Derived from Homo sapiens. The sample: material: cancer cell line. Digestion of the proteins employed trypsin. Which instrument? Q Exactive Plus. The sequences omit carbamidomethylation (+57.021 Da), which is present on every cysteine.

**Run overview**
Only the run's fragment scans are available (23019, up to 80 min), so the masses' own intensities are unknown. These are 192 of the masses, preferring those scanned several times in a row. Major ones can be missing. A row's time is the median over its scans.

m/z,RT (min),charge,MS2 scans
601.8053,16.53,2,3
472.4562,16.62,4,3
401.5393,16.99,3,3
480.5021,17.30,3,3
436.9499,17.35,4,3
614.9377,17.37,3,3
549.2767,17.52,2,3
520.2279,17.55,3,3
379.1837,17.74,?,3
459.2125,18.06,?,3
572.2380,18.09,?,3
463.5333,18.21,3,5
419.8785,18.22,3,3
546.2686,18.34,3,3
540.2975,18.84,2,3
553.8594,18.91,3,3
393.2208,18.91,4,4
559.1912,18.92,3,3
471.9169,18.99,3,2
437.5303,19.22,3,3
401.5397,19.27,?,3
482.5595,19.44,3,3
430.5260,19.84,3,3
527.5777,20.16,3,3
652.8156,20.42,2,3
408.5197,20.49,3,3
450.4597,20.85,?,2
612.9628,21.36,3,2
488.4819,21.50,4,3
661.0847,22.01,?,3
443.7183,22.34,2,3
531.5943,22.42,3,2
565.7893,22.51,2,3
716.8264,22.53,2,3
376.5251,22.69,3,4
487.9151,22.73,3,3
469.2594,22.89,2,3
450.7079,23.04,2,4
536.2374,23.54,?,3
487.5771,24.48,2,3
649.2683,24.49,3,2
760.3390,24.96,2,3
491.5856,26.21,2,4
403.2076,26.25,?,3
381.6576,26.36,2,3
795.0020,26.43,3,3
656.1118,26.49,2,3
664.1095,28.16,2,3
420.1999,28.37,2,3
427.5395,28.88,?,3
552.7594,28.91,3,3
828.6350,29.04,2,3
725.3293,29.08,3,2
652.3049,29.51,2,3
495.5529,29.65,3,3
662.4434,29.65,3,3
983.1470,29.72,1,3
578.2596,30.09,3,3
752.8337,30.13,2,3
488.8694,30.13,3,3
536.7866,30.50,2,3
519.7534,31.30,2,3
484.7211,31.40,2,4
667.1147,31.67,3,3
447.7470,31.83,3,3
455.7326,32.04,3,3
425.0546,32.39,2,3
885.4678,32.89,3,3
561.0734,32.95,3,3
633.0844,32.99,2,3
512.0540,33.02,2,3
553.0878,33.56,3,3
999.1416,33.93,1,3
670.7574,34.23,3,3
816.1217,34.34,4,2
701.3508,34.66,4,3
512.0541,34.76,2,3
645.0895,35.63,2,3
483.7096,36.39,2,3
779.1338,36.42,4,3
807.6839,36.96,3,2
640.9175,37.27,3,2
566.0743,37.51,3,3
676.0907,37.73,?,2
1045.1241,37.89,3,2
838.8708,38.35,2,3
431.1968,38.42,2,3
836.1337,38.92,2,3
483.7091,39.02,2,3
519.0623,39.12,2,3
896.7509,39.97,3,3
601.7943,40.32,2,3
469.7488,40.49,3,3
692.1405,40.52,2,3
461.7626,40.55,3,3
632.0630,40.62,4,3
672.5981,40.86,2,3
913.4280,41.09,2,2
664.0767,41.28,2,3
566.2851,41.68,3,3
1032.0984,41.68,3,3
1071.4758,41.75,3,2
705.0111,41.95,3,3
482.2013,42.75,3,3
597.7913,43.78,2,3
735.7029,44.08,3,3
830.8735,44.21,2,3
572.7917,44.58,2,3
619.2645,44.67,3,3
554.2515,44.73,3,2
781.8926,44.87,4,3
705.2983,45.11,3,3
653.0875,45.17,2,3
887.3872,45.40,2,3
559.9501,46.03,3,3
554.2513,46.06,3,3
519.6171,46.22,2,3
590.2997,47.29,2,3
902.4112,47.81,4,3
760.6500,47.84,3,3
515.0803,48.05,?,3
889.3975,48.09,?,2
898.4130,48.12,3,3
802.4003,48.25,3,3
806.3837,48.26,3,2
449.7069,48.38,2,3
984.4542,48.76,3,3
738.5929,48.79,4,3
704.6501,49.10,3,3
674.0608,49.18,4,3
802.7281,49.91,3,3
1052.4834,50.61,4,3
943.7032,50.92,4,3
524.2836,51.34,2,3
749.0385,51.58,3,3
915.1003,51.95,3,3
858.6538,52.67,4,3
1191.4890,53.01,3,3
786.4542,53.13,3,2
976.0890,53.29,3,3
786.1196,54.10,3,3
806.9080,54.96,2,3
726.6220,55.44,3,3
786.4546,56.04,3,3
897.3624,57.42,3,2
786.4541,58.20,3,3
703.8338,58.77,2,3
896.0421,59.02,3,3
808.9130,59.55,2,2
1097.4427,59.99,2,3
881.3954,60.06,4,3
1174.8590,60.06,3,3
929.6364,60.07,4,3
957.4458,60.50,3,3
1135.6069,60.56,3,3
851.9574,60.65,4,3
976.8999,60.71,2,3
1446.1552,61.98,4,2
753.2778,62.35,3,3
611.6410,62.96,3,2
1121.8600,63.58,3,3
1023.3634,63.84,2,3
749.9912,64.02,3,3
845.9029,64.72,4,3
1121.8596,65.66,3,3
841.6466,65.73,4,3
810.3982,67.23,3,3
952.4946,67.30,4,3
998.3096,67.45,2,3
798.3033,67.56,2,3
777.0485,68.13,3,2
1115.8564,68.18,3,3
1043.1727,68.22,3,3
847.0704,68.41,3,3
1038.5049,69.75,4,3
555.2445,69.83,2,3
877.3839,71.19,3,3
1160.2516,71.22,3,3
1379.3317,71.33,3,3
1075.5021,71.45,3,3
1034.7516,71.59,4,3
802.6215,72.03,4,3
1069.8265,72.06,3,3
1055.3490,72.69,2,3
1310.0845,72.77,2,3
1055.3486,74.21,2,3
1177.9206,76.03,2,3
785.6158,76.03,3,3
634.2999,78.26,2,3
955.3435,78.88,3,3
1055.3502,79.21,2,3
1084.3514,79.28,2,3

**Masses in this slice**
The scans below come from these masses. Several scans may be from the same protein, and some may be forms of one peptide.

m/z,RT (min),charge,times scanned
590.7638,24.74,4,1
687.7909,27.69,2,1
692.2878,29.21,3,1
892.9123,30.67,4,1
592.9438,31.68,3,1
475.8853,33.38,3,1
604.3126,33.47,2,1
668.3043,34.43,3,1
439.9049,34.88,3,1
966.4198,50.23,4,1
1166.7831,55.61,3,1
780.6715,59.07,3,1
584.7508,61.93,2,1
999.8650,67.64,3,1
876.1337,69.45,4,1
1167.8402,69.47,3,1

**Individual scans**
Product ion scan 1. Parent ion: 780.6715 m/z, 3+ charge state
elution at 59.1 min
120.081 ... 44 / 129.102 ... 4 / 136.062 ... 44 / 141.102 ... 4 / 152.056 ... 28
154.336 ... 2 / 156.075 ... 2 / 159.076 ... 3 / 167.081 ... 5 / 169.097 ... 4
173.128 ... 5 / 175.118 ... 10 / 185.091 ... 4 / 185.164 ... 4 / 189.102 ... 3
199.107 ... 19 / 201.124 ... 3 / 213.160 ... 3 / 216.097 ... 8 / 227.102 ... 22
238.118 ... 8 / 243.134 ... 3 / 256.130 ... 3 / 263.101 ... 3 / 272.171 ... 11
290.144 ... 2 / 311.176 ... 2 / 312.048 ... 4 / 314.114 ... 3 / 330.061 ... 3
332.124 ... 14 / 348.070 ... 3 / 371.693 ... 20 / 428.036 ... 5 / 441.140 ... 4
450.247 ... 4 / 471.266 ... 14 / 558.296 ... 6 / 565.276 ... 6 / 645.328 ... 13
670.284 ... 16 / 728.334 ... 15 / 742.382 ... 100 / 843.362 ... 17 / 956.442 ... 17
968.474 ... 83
Peptide candidates:
1. SAMDS[+79.9663]PVPASMFAPEPSSPGAAR (prob. 80%)
2. SAMDSPVPAS[+79.9663]MFAPEPSSPGAAR (prob. 5%)
3. something else (prob. 15%)
From: GTP-binding protein 1 (GTPBP1, O00178)
Fragment assignments (first sequence): y1 at 175.118 | y5 at 471.266 | y6 at 558.296 | y7 at 645.328 | y8 at 742.382 | y8^2 at 371.693 | y10 at 968.474 | b2 at 159.076 | b7-H3PO4 at 670.284 | internal PA-CO at 141.102 | internal PS-H2O at 167.081 | internal PA at 169.097 | internal PS at 185.091 | internal PE-CO at 199.107 | internal PE at 227.102 | internal PAS-H2O at 238.118 | internal PAS at 256.130 | immonium F at 120.081

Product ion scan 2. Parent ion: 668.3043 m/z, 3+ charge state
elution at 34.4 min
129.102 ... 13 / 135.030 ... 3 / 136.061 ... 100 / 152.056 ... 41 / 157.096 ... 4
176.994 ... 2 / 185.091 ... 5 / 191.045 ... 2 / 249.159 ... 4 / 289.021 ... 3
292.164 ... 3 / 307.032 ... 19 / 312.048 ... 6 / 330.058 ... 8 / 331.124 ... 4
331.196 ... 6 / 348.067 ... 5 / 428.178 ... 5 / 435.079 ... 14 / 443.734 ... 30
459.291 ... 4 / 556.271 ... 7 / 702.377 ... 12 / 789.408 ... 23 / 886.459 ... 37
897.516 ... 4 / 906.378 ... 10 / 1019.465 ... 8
Peptide candidates:
1. KYS[+79.9663]EVDDSLPSGGEKPSK (prob. 50%)
2. KYSEVDDS[+79.9663]LPSGGEKPSK (prob. 40%)
From: CTD small phosphatase-like protein 2 (CTDSPL2, Q05D32)
Fragment assignments (first sequence): y3 at 331.196 | y4 at 459.291 | y7 at 702.377 | y8 at 789.408 | y9 at 886.459 | y9^2 at 443.734 | b2 at 292.164 | y1-H2O at 129.102 | y3-H2O^2 at 157.096 | b8-H3PO4 at 906.378 | b9-H3PO4 at 1019.465 | internal SGGE at 331.124 | internal PSGGE at 428.178 | internal PSGGEK at 556.271

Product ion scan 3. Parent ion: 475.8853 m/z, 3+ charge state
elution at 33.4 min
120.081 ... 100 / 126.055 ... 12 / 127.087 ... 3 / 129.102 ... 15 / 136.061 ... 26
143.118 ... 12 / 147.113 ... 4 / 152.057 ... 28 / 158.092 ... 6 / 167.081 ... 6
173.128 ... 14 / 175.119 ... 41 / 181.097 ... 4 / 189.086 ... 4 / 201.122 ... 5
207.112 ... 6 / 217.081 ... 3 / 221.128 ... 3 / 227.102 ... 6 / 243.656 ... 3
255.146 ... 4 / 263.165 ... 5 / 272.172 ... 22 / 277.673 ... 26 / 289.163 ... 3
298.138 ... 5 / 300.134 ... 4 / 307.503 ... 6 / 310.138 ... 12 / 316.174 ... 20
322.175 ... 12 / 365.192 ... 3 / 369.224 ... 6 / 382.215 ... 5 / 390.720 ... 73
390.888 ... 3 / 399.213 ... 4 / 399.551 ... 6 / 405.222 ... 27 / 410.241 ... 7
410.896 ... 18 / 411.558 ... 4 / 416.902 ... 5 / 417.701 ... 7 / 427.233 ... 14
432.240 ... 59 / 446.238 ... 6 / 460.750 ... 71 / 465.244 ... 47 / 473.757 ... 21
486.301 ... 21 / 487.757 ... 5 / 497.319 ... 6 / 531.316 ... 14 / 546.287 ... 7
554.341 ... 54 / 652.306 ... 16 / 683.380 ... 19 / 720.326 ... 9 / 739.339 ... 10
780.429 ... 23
Peptide candidates:
1. ESFTT[+79.9663]PEGPKPR (prob. 90%)
2. ESFT[+79.9663]TPEGPKPR (prob. 5%)
From: Histone RNA hairpin-binding protein (SLBP, Q14493)
Fragment assignments (first sequence): y1 at 175.119 | y2 at 272.172 | y4 at 497.319 | y5 at 554.341 | y5^2 at 277.673 | y6 at 683.380 | y7 at 780.429 | y7^2 at 390.720 | b2 at 217.081 | y1-NH3 at 158.092 | y2-NH3 at 255.146 | y8-H3PO4^2 at 432.240 | a2 at 189.086 | internal PE at 227.102 | immonium F at 120.081

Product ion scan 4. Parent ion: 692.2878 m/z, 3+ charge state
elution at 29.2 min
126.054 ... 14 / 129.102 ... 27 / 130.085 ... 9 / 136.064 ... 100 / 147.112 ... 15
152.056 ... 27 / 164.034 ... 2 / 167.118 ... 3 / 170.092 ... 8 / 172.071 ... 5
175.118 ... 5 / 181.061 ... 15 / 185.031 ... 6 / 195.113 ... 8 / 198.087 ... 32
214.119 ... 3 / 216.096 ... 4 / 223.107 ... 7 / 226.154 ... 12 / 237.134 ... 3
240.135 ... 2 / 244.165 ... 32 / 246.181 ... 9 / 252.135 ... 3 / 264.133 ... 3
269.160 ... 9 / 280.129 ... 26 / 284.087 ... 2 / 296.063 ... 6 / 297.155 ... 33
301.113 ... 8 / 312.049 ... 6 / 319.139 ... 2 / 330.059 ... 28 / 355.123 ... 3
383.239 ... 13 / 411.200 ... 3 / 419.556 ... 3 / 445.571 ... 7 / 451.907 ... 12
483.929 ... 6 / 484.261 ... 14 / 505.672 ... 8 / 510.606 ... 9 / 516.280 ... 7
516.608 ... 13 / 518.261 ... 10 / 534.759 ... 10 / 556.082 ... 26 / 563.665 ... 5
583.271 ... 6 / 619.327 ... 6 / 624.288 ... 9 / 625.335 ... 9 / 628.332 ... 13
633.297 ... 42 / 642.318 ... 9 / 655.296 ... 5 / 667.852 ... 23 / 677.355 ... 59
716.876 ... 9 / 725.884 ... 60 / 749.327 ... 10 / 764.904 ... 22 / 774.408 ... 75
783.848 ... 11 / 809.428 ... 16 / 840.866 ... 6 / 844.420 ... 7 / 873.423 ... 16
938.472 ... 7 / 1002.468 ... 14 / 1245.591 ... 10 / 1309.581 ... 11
Peptide candidates:
1. S[+79.9663]QVNGEAGSYEM[+15.9949]TNQHVK (prob. 99%)
From: CTD small phosphatase-like protein 2 (CTDSPL2, Q05D32)
Fragment assignments: y1 at 147.112 | y2 at 246.181 | y3 at 383.239 | y5 at 625.335 | y7 at 873.423 | y8 at 1002.468 | y9^2 at 583.271 | y11 at 1309.581 | y11^2 at 655.296 | y14^2 at 783.848 | y15^2 at 840.866 | b2 at 296.063 | y1-H2O at 129.102 | y1-NH3 at 130.085 | y7-CH4SO at 809.428 | y8-CH4SO at 938.472 | y11-CH4SO at 1245.591 | b2-H3PO4 at 198.087 | b3-H3PO4 at 297.155 | b4-H3PO4 at 411.200

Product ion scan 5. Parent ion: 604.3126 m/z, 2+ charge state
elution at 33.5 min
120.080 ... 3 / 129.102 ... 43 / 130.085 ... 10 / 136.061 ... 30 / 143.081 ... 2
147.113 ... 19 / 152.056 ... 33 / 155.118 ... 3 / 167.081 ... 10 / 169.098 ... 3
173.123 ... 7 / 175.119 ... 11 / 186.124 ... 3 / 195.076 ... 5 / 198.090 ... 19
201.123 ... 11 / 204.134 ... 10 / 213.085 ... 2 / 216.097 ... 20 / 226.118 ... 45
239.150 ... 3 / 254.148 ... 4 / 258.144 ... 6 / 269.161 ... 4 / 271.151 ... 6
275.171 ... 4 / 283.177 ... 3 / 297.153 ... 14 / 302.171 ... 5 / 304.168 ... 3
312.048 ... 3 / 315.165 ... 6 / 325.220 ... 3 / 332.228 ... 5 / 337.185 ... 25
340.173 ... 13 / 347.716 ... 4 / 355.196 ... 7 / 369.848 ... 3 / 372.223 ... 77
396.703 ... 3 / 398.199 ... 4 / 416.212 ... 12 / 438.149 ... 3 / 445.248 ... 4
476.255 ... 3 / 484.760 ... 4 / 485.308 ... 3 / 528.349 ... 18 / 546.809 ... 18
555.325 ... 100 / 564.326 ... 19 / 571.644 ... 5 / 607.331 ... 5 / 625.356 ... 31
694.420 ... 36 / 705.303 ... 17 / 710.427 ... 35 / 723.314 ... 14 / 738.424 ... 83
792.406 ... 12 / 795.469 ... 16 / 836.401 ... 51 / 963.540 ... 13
Peptide candidates:
1. RNS[+79.9663]LTALPQK (prob. 98%)
From: Transforming growth factor beta activator LRRC33 (NRROS, Q86YC3)
Fragment assignments: y1 at 147.113 | y2 at 275.171 | y3 at 372.223 | y4 at 485.308 | b2 at 271.151 | b3 at 438.149 | b6 at 723.314 | b7 at 836.401 | y1-H2O at 129.102 | y1-NH3 at 130.085 | y2-NH3 at 258.144 | y3-NH3 at 355.196 | b3-H3PO4 at 340.173 | b6-H2O at 705.303 | b7-H3PO4 at 738.424 | b9-H3PO4 at 963.540 | precursor-H3PO4^2 at 555.325 | internal PQ at 226.118

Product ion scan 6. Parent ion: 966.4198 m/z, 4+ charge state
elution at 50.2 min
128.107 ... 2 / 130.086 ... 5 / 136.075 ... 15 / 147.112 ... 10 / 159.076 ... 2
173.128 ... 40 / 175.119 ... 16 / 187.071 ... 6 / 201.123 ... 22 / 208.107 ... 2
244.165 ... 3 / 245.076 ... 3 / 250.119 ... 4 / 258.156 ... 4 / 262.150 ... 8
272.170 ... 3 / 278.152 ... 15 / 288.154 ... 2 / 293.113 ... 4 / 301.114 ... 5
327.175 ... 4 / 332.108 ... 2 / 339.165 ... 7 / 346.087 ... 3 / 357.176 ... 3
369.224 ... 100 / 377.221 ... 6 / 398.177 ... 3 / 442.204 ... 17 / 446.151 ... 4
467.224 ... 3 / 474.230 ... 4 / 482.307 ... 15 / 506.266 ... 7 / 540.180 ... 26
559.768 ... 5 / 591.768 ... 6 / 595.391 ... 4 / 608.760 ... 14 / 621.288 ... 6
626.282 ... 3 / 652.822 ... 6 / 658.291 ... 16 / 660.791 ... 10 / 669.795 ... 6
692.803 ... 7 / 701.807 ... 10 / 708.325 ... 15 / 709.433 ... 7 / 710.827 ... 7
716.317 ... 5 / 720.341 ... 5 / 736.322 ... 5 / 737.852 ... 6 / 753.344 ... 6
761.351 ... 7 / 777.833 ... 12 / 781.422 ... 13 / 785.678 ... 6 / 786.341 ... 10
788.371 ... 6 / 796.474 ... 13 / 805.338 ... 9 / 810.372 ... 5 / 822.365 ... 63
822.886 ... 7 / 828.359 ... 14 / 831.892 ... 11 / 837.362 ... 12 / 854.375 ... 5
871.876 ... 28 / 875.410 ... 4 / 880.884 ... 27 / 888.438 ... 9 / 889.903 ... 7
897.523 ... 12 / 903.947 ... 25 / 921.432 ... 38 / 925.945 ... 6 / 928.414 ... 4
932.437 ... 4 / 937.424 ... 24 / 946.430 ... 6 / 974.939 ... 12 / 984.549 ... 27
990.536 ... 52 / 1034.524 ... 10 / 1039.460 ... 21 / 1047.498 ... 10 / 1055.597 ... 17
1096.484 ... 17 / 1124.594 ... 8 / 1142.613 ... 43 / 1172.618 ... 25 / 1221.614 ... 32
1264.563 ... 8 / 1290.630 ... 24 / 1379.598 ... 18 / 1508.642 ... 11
Peptide candidates:
1. RTS[+79.9663]DPSAAVNHVSSTTSLGENYEDDDLVNSDEVMK (prob. 90%)
2. RT[+79.9663]SDPSAAVNHVSSTTSLGENYEDDDLVNSDEVMK (prob. 5%)
From: Atlastin-2 (ATL2, Q8NHH9)
Fragment assignments (first sequence): y1 at 147.112 | y2 at 278.152 | y3 at 377.221 | y4 at 506.266 | y5 at 621.288 | y6 at 708.325 | y7 at 822.365 | y8 at 921.432 | y9 at 1034.524 | y11 at 1264.563 | y12 at 1379.598 | y13 at 1508.642 | b2 at 258.156 | b4 at 540.180 | b11^2 at 608.760 | b12^2 at 658.291 | b13^2 at 701.807 | b18^2 at 946.430 | b19^2 at 974.939 | b20^2 at 1039.460 | b21^2 at 1096.484 | b22^3 at 785.678 | y1-NH3 at 130.086 | y7-NH3 at 805.338 | b3-H3PO4 at 327.175 | b4-H3PO4 at 442.204 | b6-H3PO4 at 626.282 | b11-H3PO4^2 at 559.768 | b13-H3PO4^2 at 652.822 | b13-H2O^2 at 692.803 | b14-H2O^2 at 736.322 | b16-H2O^2 at 837.362 | b17-H2O^2 at 880.884 | b18-H2O^2 at 937.424 | b19-H3PO4^2 at 925.945 | b21-H3PO4^2 at 1047.498 | internal SA at 159.076 | internal SL-CO at 173.128 | internal GE at 187.071 | internal SL at 201.123 | internal ED at 245.076 | internal YE at 293.113 | internal GEN at 301.114 | internal SDE at 332.108 | internal DDD at 346.087 | internal NSDE at 446.151 | immonium Y at 136.075

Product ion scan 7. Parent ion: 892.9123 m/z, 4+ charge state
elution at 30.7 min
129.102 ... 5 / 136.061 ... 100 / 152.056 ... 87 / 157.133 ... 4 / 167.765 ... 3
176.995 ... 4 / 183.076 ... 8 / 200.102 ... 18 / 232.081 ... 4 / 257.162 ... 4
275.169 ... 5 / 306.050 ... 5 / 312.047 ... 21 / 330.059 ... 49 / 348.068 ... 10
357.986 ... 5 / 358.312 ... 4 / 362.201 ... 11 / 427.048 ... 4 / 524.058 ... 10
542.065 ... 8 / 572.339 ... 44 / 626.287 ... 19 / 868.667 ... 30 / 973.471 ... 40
Peptide candidates:
1. AQQNTDKDAAAHLQTSHKPSAEDAEGQS[+79.9663]PLSQK (prob. 55%)
2. something else (prob. 45%)
From: Nuclear receptor-binding factor 2 (NRBF2, Q96F24), if the peptide is right
Fragment assignments: y2 at 275.169 | y3 at 362.201 | y5 at 572.339 | b2 at 200.102 | b12^2 at 626.287 | b18^2 at 973.471 | y1-H2O at 129.102 | b2-NH3 at 183.076

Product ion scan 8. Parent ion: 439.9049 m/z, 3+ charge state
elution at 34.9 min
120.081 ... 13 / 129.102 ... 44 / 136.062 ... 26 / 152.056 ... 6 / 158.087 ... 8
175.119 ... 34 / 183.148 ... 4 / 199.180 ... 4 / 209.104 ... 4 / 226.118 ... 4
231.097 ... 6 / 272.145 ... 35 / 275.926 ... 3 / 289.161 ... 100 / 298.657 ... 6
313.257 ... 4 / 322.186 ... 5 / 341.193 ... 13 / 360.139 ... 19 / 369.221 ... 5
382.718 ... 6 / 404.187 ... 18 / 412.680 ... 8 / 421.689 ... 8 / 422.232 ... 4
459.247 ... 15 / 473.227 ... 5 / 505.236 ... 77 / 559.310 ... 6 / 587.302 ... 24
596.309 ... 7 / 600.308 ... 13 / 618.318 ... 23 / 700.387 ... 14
Peptide candidates:
1. KVTEELLTDNR (prob. 99%)
From: Signal recognition particle subunit SRP68 (SRP68, Q9UHB9)
Fragment assignments: y1 at 175.119 | y2 at 289.161 | y3 at 404.187 | y4 at 505.236 | y5 at 618.318 | b5 at 587.302 | b6 at 700.387 | y5-H2O at 600.308 | a5 at 559.310 | internal TE at 231.097 | internal TEE at 360.139

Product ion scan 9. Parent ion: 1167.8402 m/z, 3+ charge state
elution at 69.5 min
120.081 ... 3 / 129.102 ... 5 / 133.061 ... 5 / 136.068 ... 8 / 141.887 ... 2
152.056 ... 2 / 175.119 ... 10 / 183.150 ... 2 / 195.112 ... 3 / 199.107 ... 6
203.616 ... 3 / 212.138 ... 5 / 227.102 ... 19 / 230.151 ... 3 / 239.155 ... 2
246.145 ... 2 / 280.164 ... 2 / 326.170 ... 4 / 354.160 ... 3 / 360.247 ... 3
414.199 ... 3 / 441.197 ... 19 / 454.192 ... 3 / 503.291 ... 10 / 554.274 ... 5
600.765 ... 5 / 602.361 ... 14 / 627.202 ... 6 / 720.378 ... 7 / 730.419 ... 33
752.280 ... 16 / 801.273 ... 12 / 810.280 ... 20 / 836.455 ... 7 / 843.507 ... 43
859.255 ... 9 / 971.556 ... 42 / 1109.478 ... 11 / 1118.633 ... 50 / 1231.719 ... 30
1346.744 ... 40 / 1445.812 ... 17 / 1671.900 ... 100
Peptide candidates:
1. KTS[+79.9663]DDGGDS[+79.9663]PEHDTDIPEVDLFQLQVNTLR (prob. 75%)
2. KTS[+79.9663]DDGGDSPEHDT[+79.9663]DIPEVDLFQLQVNTLR (prob. 10%)
3. KT[+79.9663]SDDGGDS[+79.9663]PEHDTDIPEVDLFQLQVNTLR (prob. 5%)
From: Histone deacetylase complex subunit SAP30L (SAP30L, Q9HAJ7)
Fragment assignments (first sequence): y1 at 175.119 | y4 at 503.291 | y5 at 602.361 | y6 at 730.419 | y7 at 843.507 | y8 at 971.556 | y9 at 1118.633 | y10 at 1231.719 | y11 at 1346.744 | y12 at 1445.812 | y14 at 1671.900 | y14^2 at 836.455 | b2 at 230.151 | b5 at 627.202 | b15^2 at 859.255 | b2-H2O at 212.138 | b4-H3PO4 at 414.199 | b15-H3PO4^2 at 810.280 | internal PE-CO at 199.107 | internal PE at 227.102 | internal DIP at 326.170 | internal PEVD at 441.197 | immonium F at 120.081

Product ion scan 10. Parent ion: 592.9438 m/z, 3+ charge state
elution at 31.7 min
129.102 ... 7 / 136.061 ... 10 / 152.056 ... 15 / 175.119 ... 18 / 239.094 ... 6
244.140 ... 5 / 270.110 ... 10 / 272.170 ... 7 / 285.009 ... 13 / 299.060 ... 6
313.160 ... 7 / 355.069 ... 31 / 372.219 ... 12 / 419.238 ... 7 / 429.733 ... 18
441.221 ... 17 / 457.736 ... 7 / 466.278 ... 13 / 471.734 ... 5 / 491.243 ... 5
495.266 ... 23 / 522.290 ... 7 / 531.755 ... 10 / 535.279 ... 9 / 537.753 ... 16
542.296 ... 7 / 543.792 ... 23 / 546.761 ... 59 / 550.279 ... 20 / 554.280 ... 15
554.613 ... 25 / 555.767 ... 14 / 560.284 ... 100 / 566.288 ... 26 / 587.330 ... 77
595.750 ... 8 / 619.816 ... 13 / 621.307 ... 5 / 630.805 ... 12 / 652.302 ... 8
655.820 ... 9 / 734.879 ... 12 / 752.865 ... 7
Peptide candidates:
1. RSS[+79.9663]QPPADRDPAPFR (prob. 90%)
2. RS[+79.9663]SQPPADRDPAPFR (prob. 10%)
From: Cleavage and polyadenylation specificity factor subunit 1 (CPSF1, Q10570)
Fragment assignments (first sequence): y1 at 175.119 | y3 at 419.238 | y5 at 587.330 | y7^2 at 429.733 | y11^2 at 619.816 | b2 at 244.140 | b10^2 at 595.750 | b3-H3PO4 at 313.160 | b4-H3PO4 at 441.221 | b10-H3PO4^2 at 546.761 | b12-H3PO4^2 at 630.805 | b14-H3PO4^2 at 752.865 | precursor-H3PO4^3 at 560.284 | internal PPADRD at 652.302

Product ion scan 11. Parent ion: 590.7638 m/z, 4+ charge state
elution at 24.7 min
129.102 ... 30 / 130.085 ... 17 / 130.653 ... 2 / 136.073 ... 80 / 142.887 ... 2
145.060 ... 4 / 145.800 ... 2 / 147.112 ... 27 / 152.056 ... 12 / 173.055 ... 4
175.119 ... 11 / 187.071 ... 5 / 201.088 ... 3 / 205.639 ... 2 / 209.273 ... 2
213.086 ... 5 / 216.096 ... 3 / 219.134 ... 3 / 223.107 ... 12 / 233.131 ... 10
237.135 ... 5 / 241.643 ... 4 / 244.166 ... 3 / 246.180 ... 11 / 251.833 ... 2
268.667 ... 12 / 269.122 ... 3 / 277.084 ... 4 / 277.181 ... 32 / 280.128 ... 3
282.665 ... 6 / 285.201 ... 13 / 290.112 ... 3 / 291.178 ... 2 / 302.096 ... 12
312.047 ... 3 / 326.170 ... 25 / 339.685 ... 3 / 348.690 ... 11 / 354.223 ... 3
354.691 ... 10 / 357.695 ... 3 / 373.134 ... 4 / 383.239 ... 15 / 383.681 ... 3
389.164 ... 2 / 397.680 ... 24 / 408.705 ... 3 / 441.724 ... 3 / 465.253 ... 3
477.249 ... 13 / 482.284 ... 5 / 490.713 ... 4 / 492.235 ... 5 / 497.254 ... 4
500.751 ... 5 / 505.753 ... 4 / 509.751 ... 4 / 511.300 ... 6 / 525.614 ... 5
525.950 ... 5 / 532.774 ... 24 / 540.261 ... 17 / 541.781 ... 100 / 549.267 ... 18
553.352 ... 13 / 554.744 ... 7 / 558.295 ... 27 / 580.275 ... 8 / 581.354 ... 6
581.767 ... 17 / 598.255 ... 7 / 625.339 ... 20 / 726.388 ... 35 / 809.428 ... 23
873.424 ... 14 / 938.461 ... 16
Against scan 4, this peptide measures about 285.18 Da heavier. The peaks in common include scan 4's y1, y2, y3, y5 and y7.
Peptide candidates:
1. RKS[+79.9663]QVN[+0.9840]GEAGSYEM[+15.9949]TNQHVK (prob. 90%)
From: CTD small phosphatase-like protein 2 (CTDSPL2, Q05D32)
Fragment assignments: y1 at 147.112 | y2 at 246.180 | y3 at 383.239 | y4 at 511.300 | y5 at 625.339 | y6 at 726.388 | y7 at 873.424 | b2 at 285.201 | b6^2 at 397.680 | b8^2 at 490.713 | b10^2 at 554.744 | b11^2 at 598.255 | y1-H2O at 129.102 | y1-NH3 at 130.085 | y6-H2O^2 at 354.691 | y7-CH4SO at 809.428 | y8-CH4SO at 938.461 | b3-H3PO4 at 354.223 | b4-H3PO4 at 482.284 | b4-H3PO4^2 at 241.643 | b5-H3PO4 at 581.354 | b5-H3PO4^2 at 291.178 | b6-H3PO4^2 at 348.690 | b6-NH3^2 at 389.164 | b8-H3PO4^2 at 441.724 | b9-H3PO4^2 at 477.249 | b10-H3PO4^2 at 505.753 | b11-H3PO4^2 at 549.267 | internal GS at 145.060 | internal N[+0.9840]G at 173.055 | internal GE at 187.071 | internal EA at 201.088 | internal TN at 216.096 | internal HV at 237.135 | internal EM[+15.9949] at 277.084 | internal N[+0.9840]GE at 302.096 | internal N[+0.9840]GEA at 373.134 | immonium Y at 136.073

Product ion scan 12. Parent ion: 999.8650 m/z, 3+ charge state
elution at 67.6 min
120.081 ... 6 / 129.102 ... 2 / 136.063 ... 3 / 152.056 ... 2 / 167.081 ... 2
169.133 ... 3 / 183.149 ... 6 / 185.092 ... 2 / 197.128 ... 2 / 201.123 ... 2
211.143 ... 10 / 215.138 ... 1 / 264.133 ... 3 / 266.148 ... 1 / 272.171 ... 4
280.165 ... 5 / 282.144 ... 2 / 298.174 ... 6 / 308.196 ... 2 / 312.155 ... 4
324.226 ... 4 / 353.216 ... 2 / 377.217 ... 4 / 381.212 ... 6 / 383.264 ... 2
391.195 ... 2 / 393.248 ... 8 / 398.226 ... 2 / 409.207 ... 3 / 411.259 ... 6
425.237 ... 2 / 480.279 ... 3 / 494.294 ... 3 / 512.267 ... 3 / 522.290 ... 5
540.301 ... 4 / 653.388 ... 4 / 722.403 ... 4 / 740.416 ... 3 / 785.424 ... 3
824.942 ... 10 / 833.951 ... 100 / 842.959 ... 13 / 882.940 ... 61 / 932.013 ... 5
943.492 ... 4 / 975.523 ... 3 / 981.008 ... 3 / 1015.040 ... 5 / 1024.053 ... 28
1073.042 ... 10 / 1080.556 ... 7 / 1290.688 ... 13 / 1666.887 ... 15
Peptide candidates:
1. ELSPLISLPSPVPPLS[+79.9663]PIHSNQQTLPR (prob. 90%)
From: Isoform 2 of AF4/FMR2 family member 1 (AFF1, P51825-2) (or a close relative)
Fragment assignments: y2 at 272.171 | y8 at 943.492 | y9 at 1080.556 | y11 at 1290.688 | y15^2 at 882.940 | y17^2 at 981.008 | y19^2 at 1073.042 | b5 at 540.301 | b6 at 653.388 | b7 at 740.416 | y14-H3PO4^2 at 785.424 | y15-H3PO4 at 1666.887 | y15-H3PO4^2 at 833.951 | y17-H3PO4^2 at 932.013 | y18-H3PO4^2 at 975.523 | y19-H3PO4^2 at 1024.053 | b3-H2O at 312.155 | b4-H2O at 409.207 | b5-H2O at 522.290 | b7-H2O at 722.403 | a2 at 215.138 | internal SP-H2O at 167.081 | internal PV-CO at 169.133 | internal PL-CO at 183.149 | internal SP at 185.092 | internal PV at 197.128 | internal LS at 201.123 | internal PL at 211.143 | internal PSP-H2O at 264.133 | internal LSP-H2O at 280.165 | internal PSP at 282.144 | internal LSP at 298.174 | internal PPL at 308.196 | internal PLI at 324.226 | internal PSPV at 381.212 | internal LSPL at 411.259

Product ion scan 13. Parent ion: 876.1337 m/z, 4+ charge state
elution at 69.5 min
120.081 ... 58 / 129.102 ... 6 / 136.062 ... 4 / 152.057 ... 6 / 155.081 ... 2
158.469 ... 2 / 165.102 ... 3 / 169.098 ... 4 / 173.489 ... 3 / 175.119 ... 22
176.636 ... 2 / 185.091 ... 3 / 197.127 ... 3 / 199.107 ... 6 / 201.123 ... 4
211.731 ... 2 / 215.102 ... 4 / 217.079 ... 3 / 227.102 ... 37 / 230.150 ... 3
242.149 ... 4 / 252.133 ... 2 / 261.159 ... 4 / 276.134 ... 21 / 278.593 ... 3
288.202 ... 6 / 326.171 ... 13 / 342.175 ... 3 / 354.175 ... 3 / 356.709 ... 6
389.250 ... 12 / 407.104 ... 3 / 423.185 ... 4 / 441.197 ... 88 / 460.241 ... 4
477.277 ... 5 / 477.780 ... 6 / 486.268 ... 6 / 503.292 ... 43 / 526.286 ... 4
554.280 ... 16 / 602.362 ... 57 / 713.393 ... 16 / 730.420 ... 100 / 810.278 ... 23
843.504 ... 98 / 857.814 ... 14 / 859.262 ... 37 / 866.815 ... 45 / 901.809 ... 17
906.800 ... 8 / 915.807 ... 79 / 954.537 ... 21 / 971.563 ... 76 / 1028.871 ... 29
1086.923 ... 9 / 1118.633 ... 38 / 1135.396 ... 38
Peptide candidates:
1. KTS[+79.9663]DDGGDS[+79.9663]PEHDTDIPEVDLFQLQVNTLR (prob. 65%)
2. KT[+79.9663]SDDGGDS[+79.9663]PEHDTDIPEVDLFQLQVNTLR (prob. 10%)
3. KTSDDGGDS[+79.9663]PEHDT[+79.9663]DIPEVDLFQLQVNTLR (prob. 5%)
4. something else (prob. 20%)
From: Histone deacetylase complex subunit SAP30L (SAP30L, Q9HAJ7)
Fragment assignments (first sequence): y1 at 175.119 | y2 at 288.202 | y3 at 389.250 | y4 at 503.292 | y5 at 602.362 | y6 at 730.420 | y7 at 843.504 | y8 at 971.563 | y9 at 1118.633 | b2 at 230.150 | b15^2 at 859.262 | b16^2 at 915.807 | y4-NH3 at 486.268 | y6-NH3 at 713.393 | y6-H2O^2 at 356.709 | y8-NH3 at 954.537 | y8-H2O^2 at 477.277 | b15-H3PO4^2 at 810.278 | b16-H3PO4^2 at 866.815 | b16-H2O^2 at 906.800 | b20-H3PO4^2 at 1086.923 | internal PE-CO at 199.107 | internal VD at 215.102 | internal PE at 227.102 | internal QL at 242.149 | internal LF at 261.159 | internal FQ at 276.134 | internal DIP at 326.171 | internal QVN at 342.175 | internal PEVD at 441.197 | internal PEVDL at 554.280 | immonium F at 120.081

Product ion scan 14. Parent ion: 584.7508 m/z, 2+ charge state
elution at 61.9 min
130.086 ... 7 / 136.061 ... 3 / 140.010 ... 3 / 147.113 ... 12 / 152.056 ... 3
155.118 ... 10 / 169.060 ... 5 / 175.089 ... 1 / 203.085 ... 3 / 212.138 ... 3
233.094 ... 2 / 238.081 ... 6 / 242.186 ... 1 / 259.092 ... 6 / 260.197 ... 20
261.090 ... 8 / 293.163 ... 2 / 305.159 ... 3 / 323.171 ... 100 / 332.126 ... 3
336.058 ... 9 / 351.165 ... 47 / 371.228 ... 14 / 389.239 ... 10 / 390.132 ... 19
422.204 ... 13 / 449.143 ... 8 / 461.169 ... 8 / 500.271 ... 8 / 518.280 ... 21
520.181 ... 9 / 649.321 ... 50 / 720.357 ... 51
Peptide candidates:
1. [-17.0265]-QGS[+79.9663]LAMEELK (prob. 99%)
From: Leukosialin (SPN, P16150)
Fragment assignments: y1 at 147.113 | y2 at 260.197 | y3 at 389.239 | y4 at 518.280 | y5 at 649.321 | y6 at 720.357 | b2 at 169.060 | b3 at 336.058 | b4 at 449.143 | b5 at 520.181 | y1-NH3 at 130.086 | y2-H2O at 242.186 | y3-H2O at 371.228 | y4-H2O at 500.271 | b3-H3PO4 at 238.081 | b4-H3PO4 at 351.165 | b5-H3PO4 at 422.204 | internal AM-CO at 175.089 | internal AM at 203.085 | internal ME-CO at 233.094 | internal EE at 259.092 | internal ME at 261.090 | internal AME at 332.126 | internal MEE at 390.132 | internal AMEE at 461.169

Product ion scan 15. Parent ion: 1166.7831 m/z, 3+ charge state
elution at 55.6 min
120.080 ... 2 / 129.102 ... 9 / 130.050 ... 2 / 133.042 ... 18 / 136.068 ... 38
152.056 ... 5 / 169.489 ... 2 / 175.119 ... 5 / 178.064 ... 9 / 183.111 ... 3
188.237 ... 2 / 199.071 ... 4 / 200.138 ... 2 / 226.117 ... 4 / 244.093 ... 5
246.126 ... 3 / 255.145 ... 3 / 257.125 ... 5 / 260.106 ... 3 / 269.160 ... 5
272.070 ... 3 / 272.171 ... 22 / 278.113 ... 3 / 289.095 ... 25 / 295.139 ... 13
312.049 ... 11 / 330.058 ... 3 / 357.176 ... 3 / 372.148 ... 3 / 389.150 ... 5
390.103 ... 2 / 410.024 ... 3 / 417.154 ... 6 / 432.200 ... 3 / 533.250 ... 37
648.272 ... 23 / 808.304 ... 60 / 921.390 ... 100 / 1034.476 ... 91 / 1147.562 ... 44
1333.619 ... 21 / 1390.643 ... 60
Peptide candidates:
1. DGYET[+79.9663]DHQDYCEVCQQGGEIILCDTCPR (prob. 60%)
2. DGY[+79.9663]ETDHQDYCEVCQQGGEIILCDTCPR (prob. 15%)
3. DGYETDHQDY[+79.9663]CEVCQQGGEIILCDTCPR (prob. 15%)
From: Chromodomain-helicase-DNA-binding protein 4 (CHD4, Q14839) (or a close relative)
Fragment assignments (first sequence): y1 at 175.119 | y2 at 272.171 | y3 at 432.200 | y4 at 533.250 | y5 at 648.272 | y6 at 808.304 | y7 at 921.390 | y8 at 1034.476 | y9 at 1147.562 | y11 at 1333.619 | y12 at 1390.643 | y2-NH3 at 255.145 | internal QD at 244.093 | internal QQ at 257.125 | internal VC at 260.106 | internal CQ at 289.095 | internal GGEI at 357.176 | internal QGGE at 372.148 | internal CEV at 389.150 | internal CQQ at 417.154 | immonium C(cam) at 133.042

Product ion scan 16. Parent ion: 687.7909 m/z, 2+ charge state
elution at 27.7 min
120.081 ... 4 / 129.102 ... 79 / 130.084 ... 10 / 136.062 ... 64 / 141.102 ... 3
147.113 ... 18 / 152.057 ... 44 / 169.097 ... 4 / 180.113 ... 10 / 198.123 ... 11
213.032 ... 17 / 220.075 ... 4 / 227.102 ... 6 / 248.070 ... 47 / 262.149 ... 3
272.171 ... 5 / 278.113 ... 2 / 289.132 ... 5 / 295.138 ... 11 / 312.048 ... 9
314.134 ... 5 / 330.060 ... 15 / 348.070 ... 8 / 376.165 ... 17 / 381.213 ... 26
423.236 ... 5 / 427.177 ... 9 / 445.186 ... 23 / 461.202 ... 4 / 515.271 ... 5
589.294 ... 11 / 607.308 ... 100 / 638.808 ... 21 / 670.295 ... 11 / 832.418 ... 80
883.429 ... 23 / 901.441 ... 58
Peptide candidates:
1. SCKS[+79.9663]PQPESFK (prob. 99%)
From: Proliferation marker protein Ki-67 (MKI67, P46013)
Fragment assignments: y1 at 147.113 | y3 at 381.213 | y5 at 607.308 | y7 at 832.418 | b2 at 248.070 | b3 at 376.165 | y1-H2O at 129.102 | y1-NH3 at 130.084 | y5-H2O at 589.294 | y8-H3PO4 at 901.441 | y9-H3PO4^2 at 515.271 | b4-H3PO4 at 445.186 | b6-H3PO4 at 670.295 | a2 at 220.075 | precursor-H3PO4^2 at 638.808 | internal PE at 227.102 | internal CK at 289.132 | internal PES at 314.134 | internal PESF at 461.202 | immonium F at 120.081

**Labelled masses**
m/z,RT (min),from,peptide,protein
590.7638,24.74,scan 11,RKS[+79.9663]QVN[+0.9840]GEAGSYEM[+15.9949]TNQHVK,CTDSPL2
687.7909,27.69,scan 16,SCKS[+79.9663]PQPESFK,MKI67
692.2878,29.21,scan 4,S[+79.9663]QVNGEAGSYEM[+15.9949]TNQHVK,CTDSPL2
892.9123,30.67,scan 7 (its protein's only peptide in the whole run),AQQNTDKDAAAHLQTSHKPSAEDAEGQS[+79.9663]PLSQK (uncertain),"NRBF2, if the peptide is right (rests on one peptide)"
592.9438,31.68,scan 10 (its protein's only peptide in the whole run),RSS[+79.9663]QPPADRDPAPFR (site uncertain),CPSF1 (rests on one peptide)
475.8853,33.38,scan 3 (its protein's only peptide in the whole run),ESFTT[+79.9663]PEGPKPR (site uncertain),SLBP (rests on one peptide)
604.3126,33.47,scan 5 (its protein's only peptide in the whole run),RNS[+79.9663]LTALPQK,NRROS (rests on one peptide)
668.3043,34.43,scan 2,KYS[+79.9663]EVDDSLPSGGEKPSK (site uncertain),CTDSPL2
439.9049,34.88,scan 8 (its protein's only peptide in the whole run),KVTEELLTDNR,SRP68 (rests on one peptide)
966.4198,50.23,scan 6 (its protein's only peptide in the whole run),RTS[+79.9663]DPSAAVNHVSSTTSLGENYEDDDLVNSDEVMK (site uncertain),ATL2 (rests on one peptide)
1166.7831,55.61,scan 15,DGYET[+79.9663]DHQDYCEVCQQGGEIILCDTCPR (site uncertain),CHD4 (or a close relative)
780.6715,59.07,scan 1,SAMDS[+79.9663]PVPASMFAPEPSSPGAAR (site uncertain),GTPBP1
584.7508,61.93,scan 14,[-17.0265]-QGS[+79.9663]LAMEELK,SPN
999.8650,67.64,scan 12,ELSPLISLPSPVPPLS[+79.9663]PIHSNQQTLPR,AFF1 (or a close relative)
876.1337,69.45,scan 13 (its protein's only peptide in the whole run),KTS[+79.9663]DDGGDS[+79.9663]PEHDTDIPEVDLFQLQVNTLR (site uncertain),SAP30L (rests on one peptide)
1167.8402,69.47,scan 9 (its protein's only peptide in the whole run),KTS[+79.9663]DDGGDS[+79.9663]PEHDTDIPEVDLFQLQVNTLR (site uncertain),SAP30L (rests on one peptide)

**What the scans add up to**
- Scans 2, 4 and 11: 3 peptides of CTD small phosphatase-like protein 2 (CTDSPL2, Q05D32). These scans cover residues 26-43 and 102-121 of its 466 residues.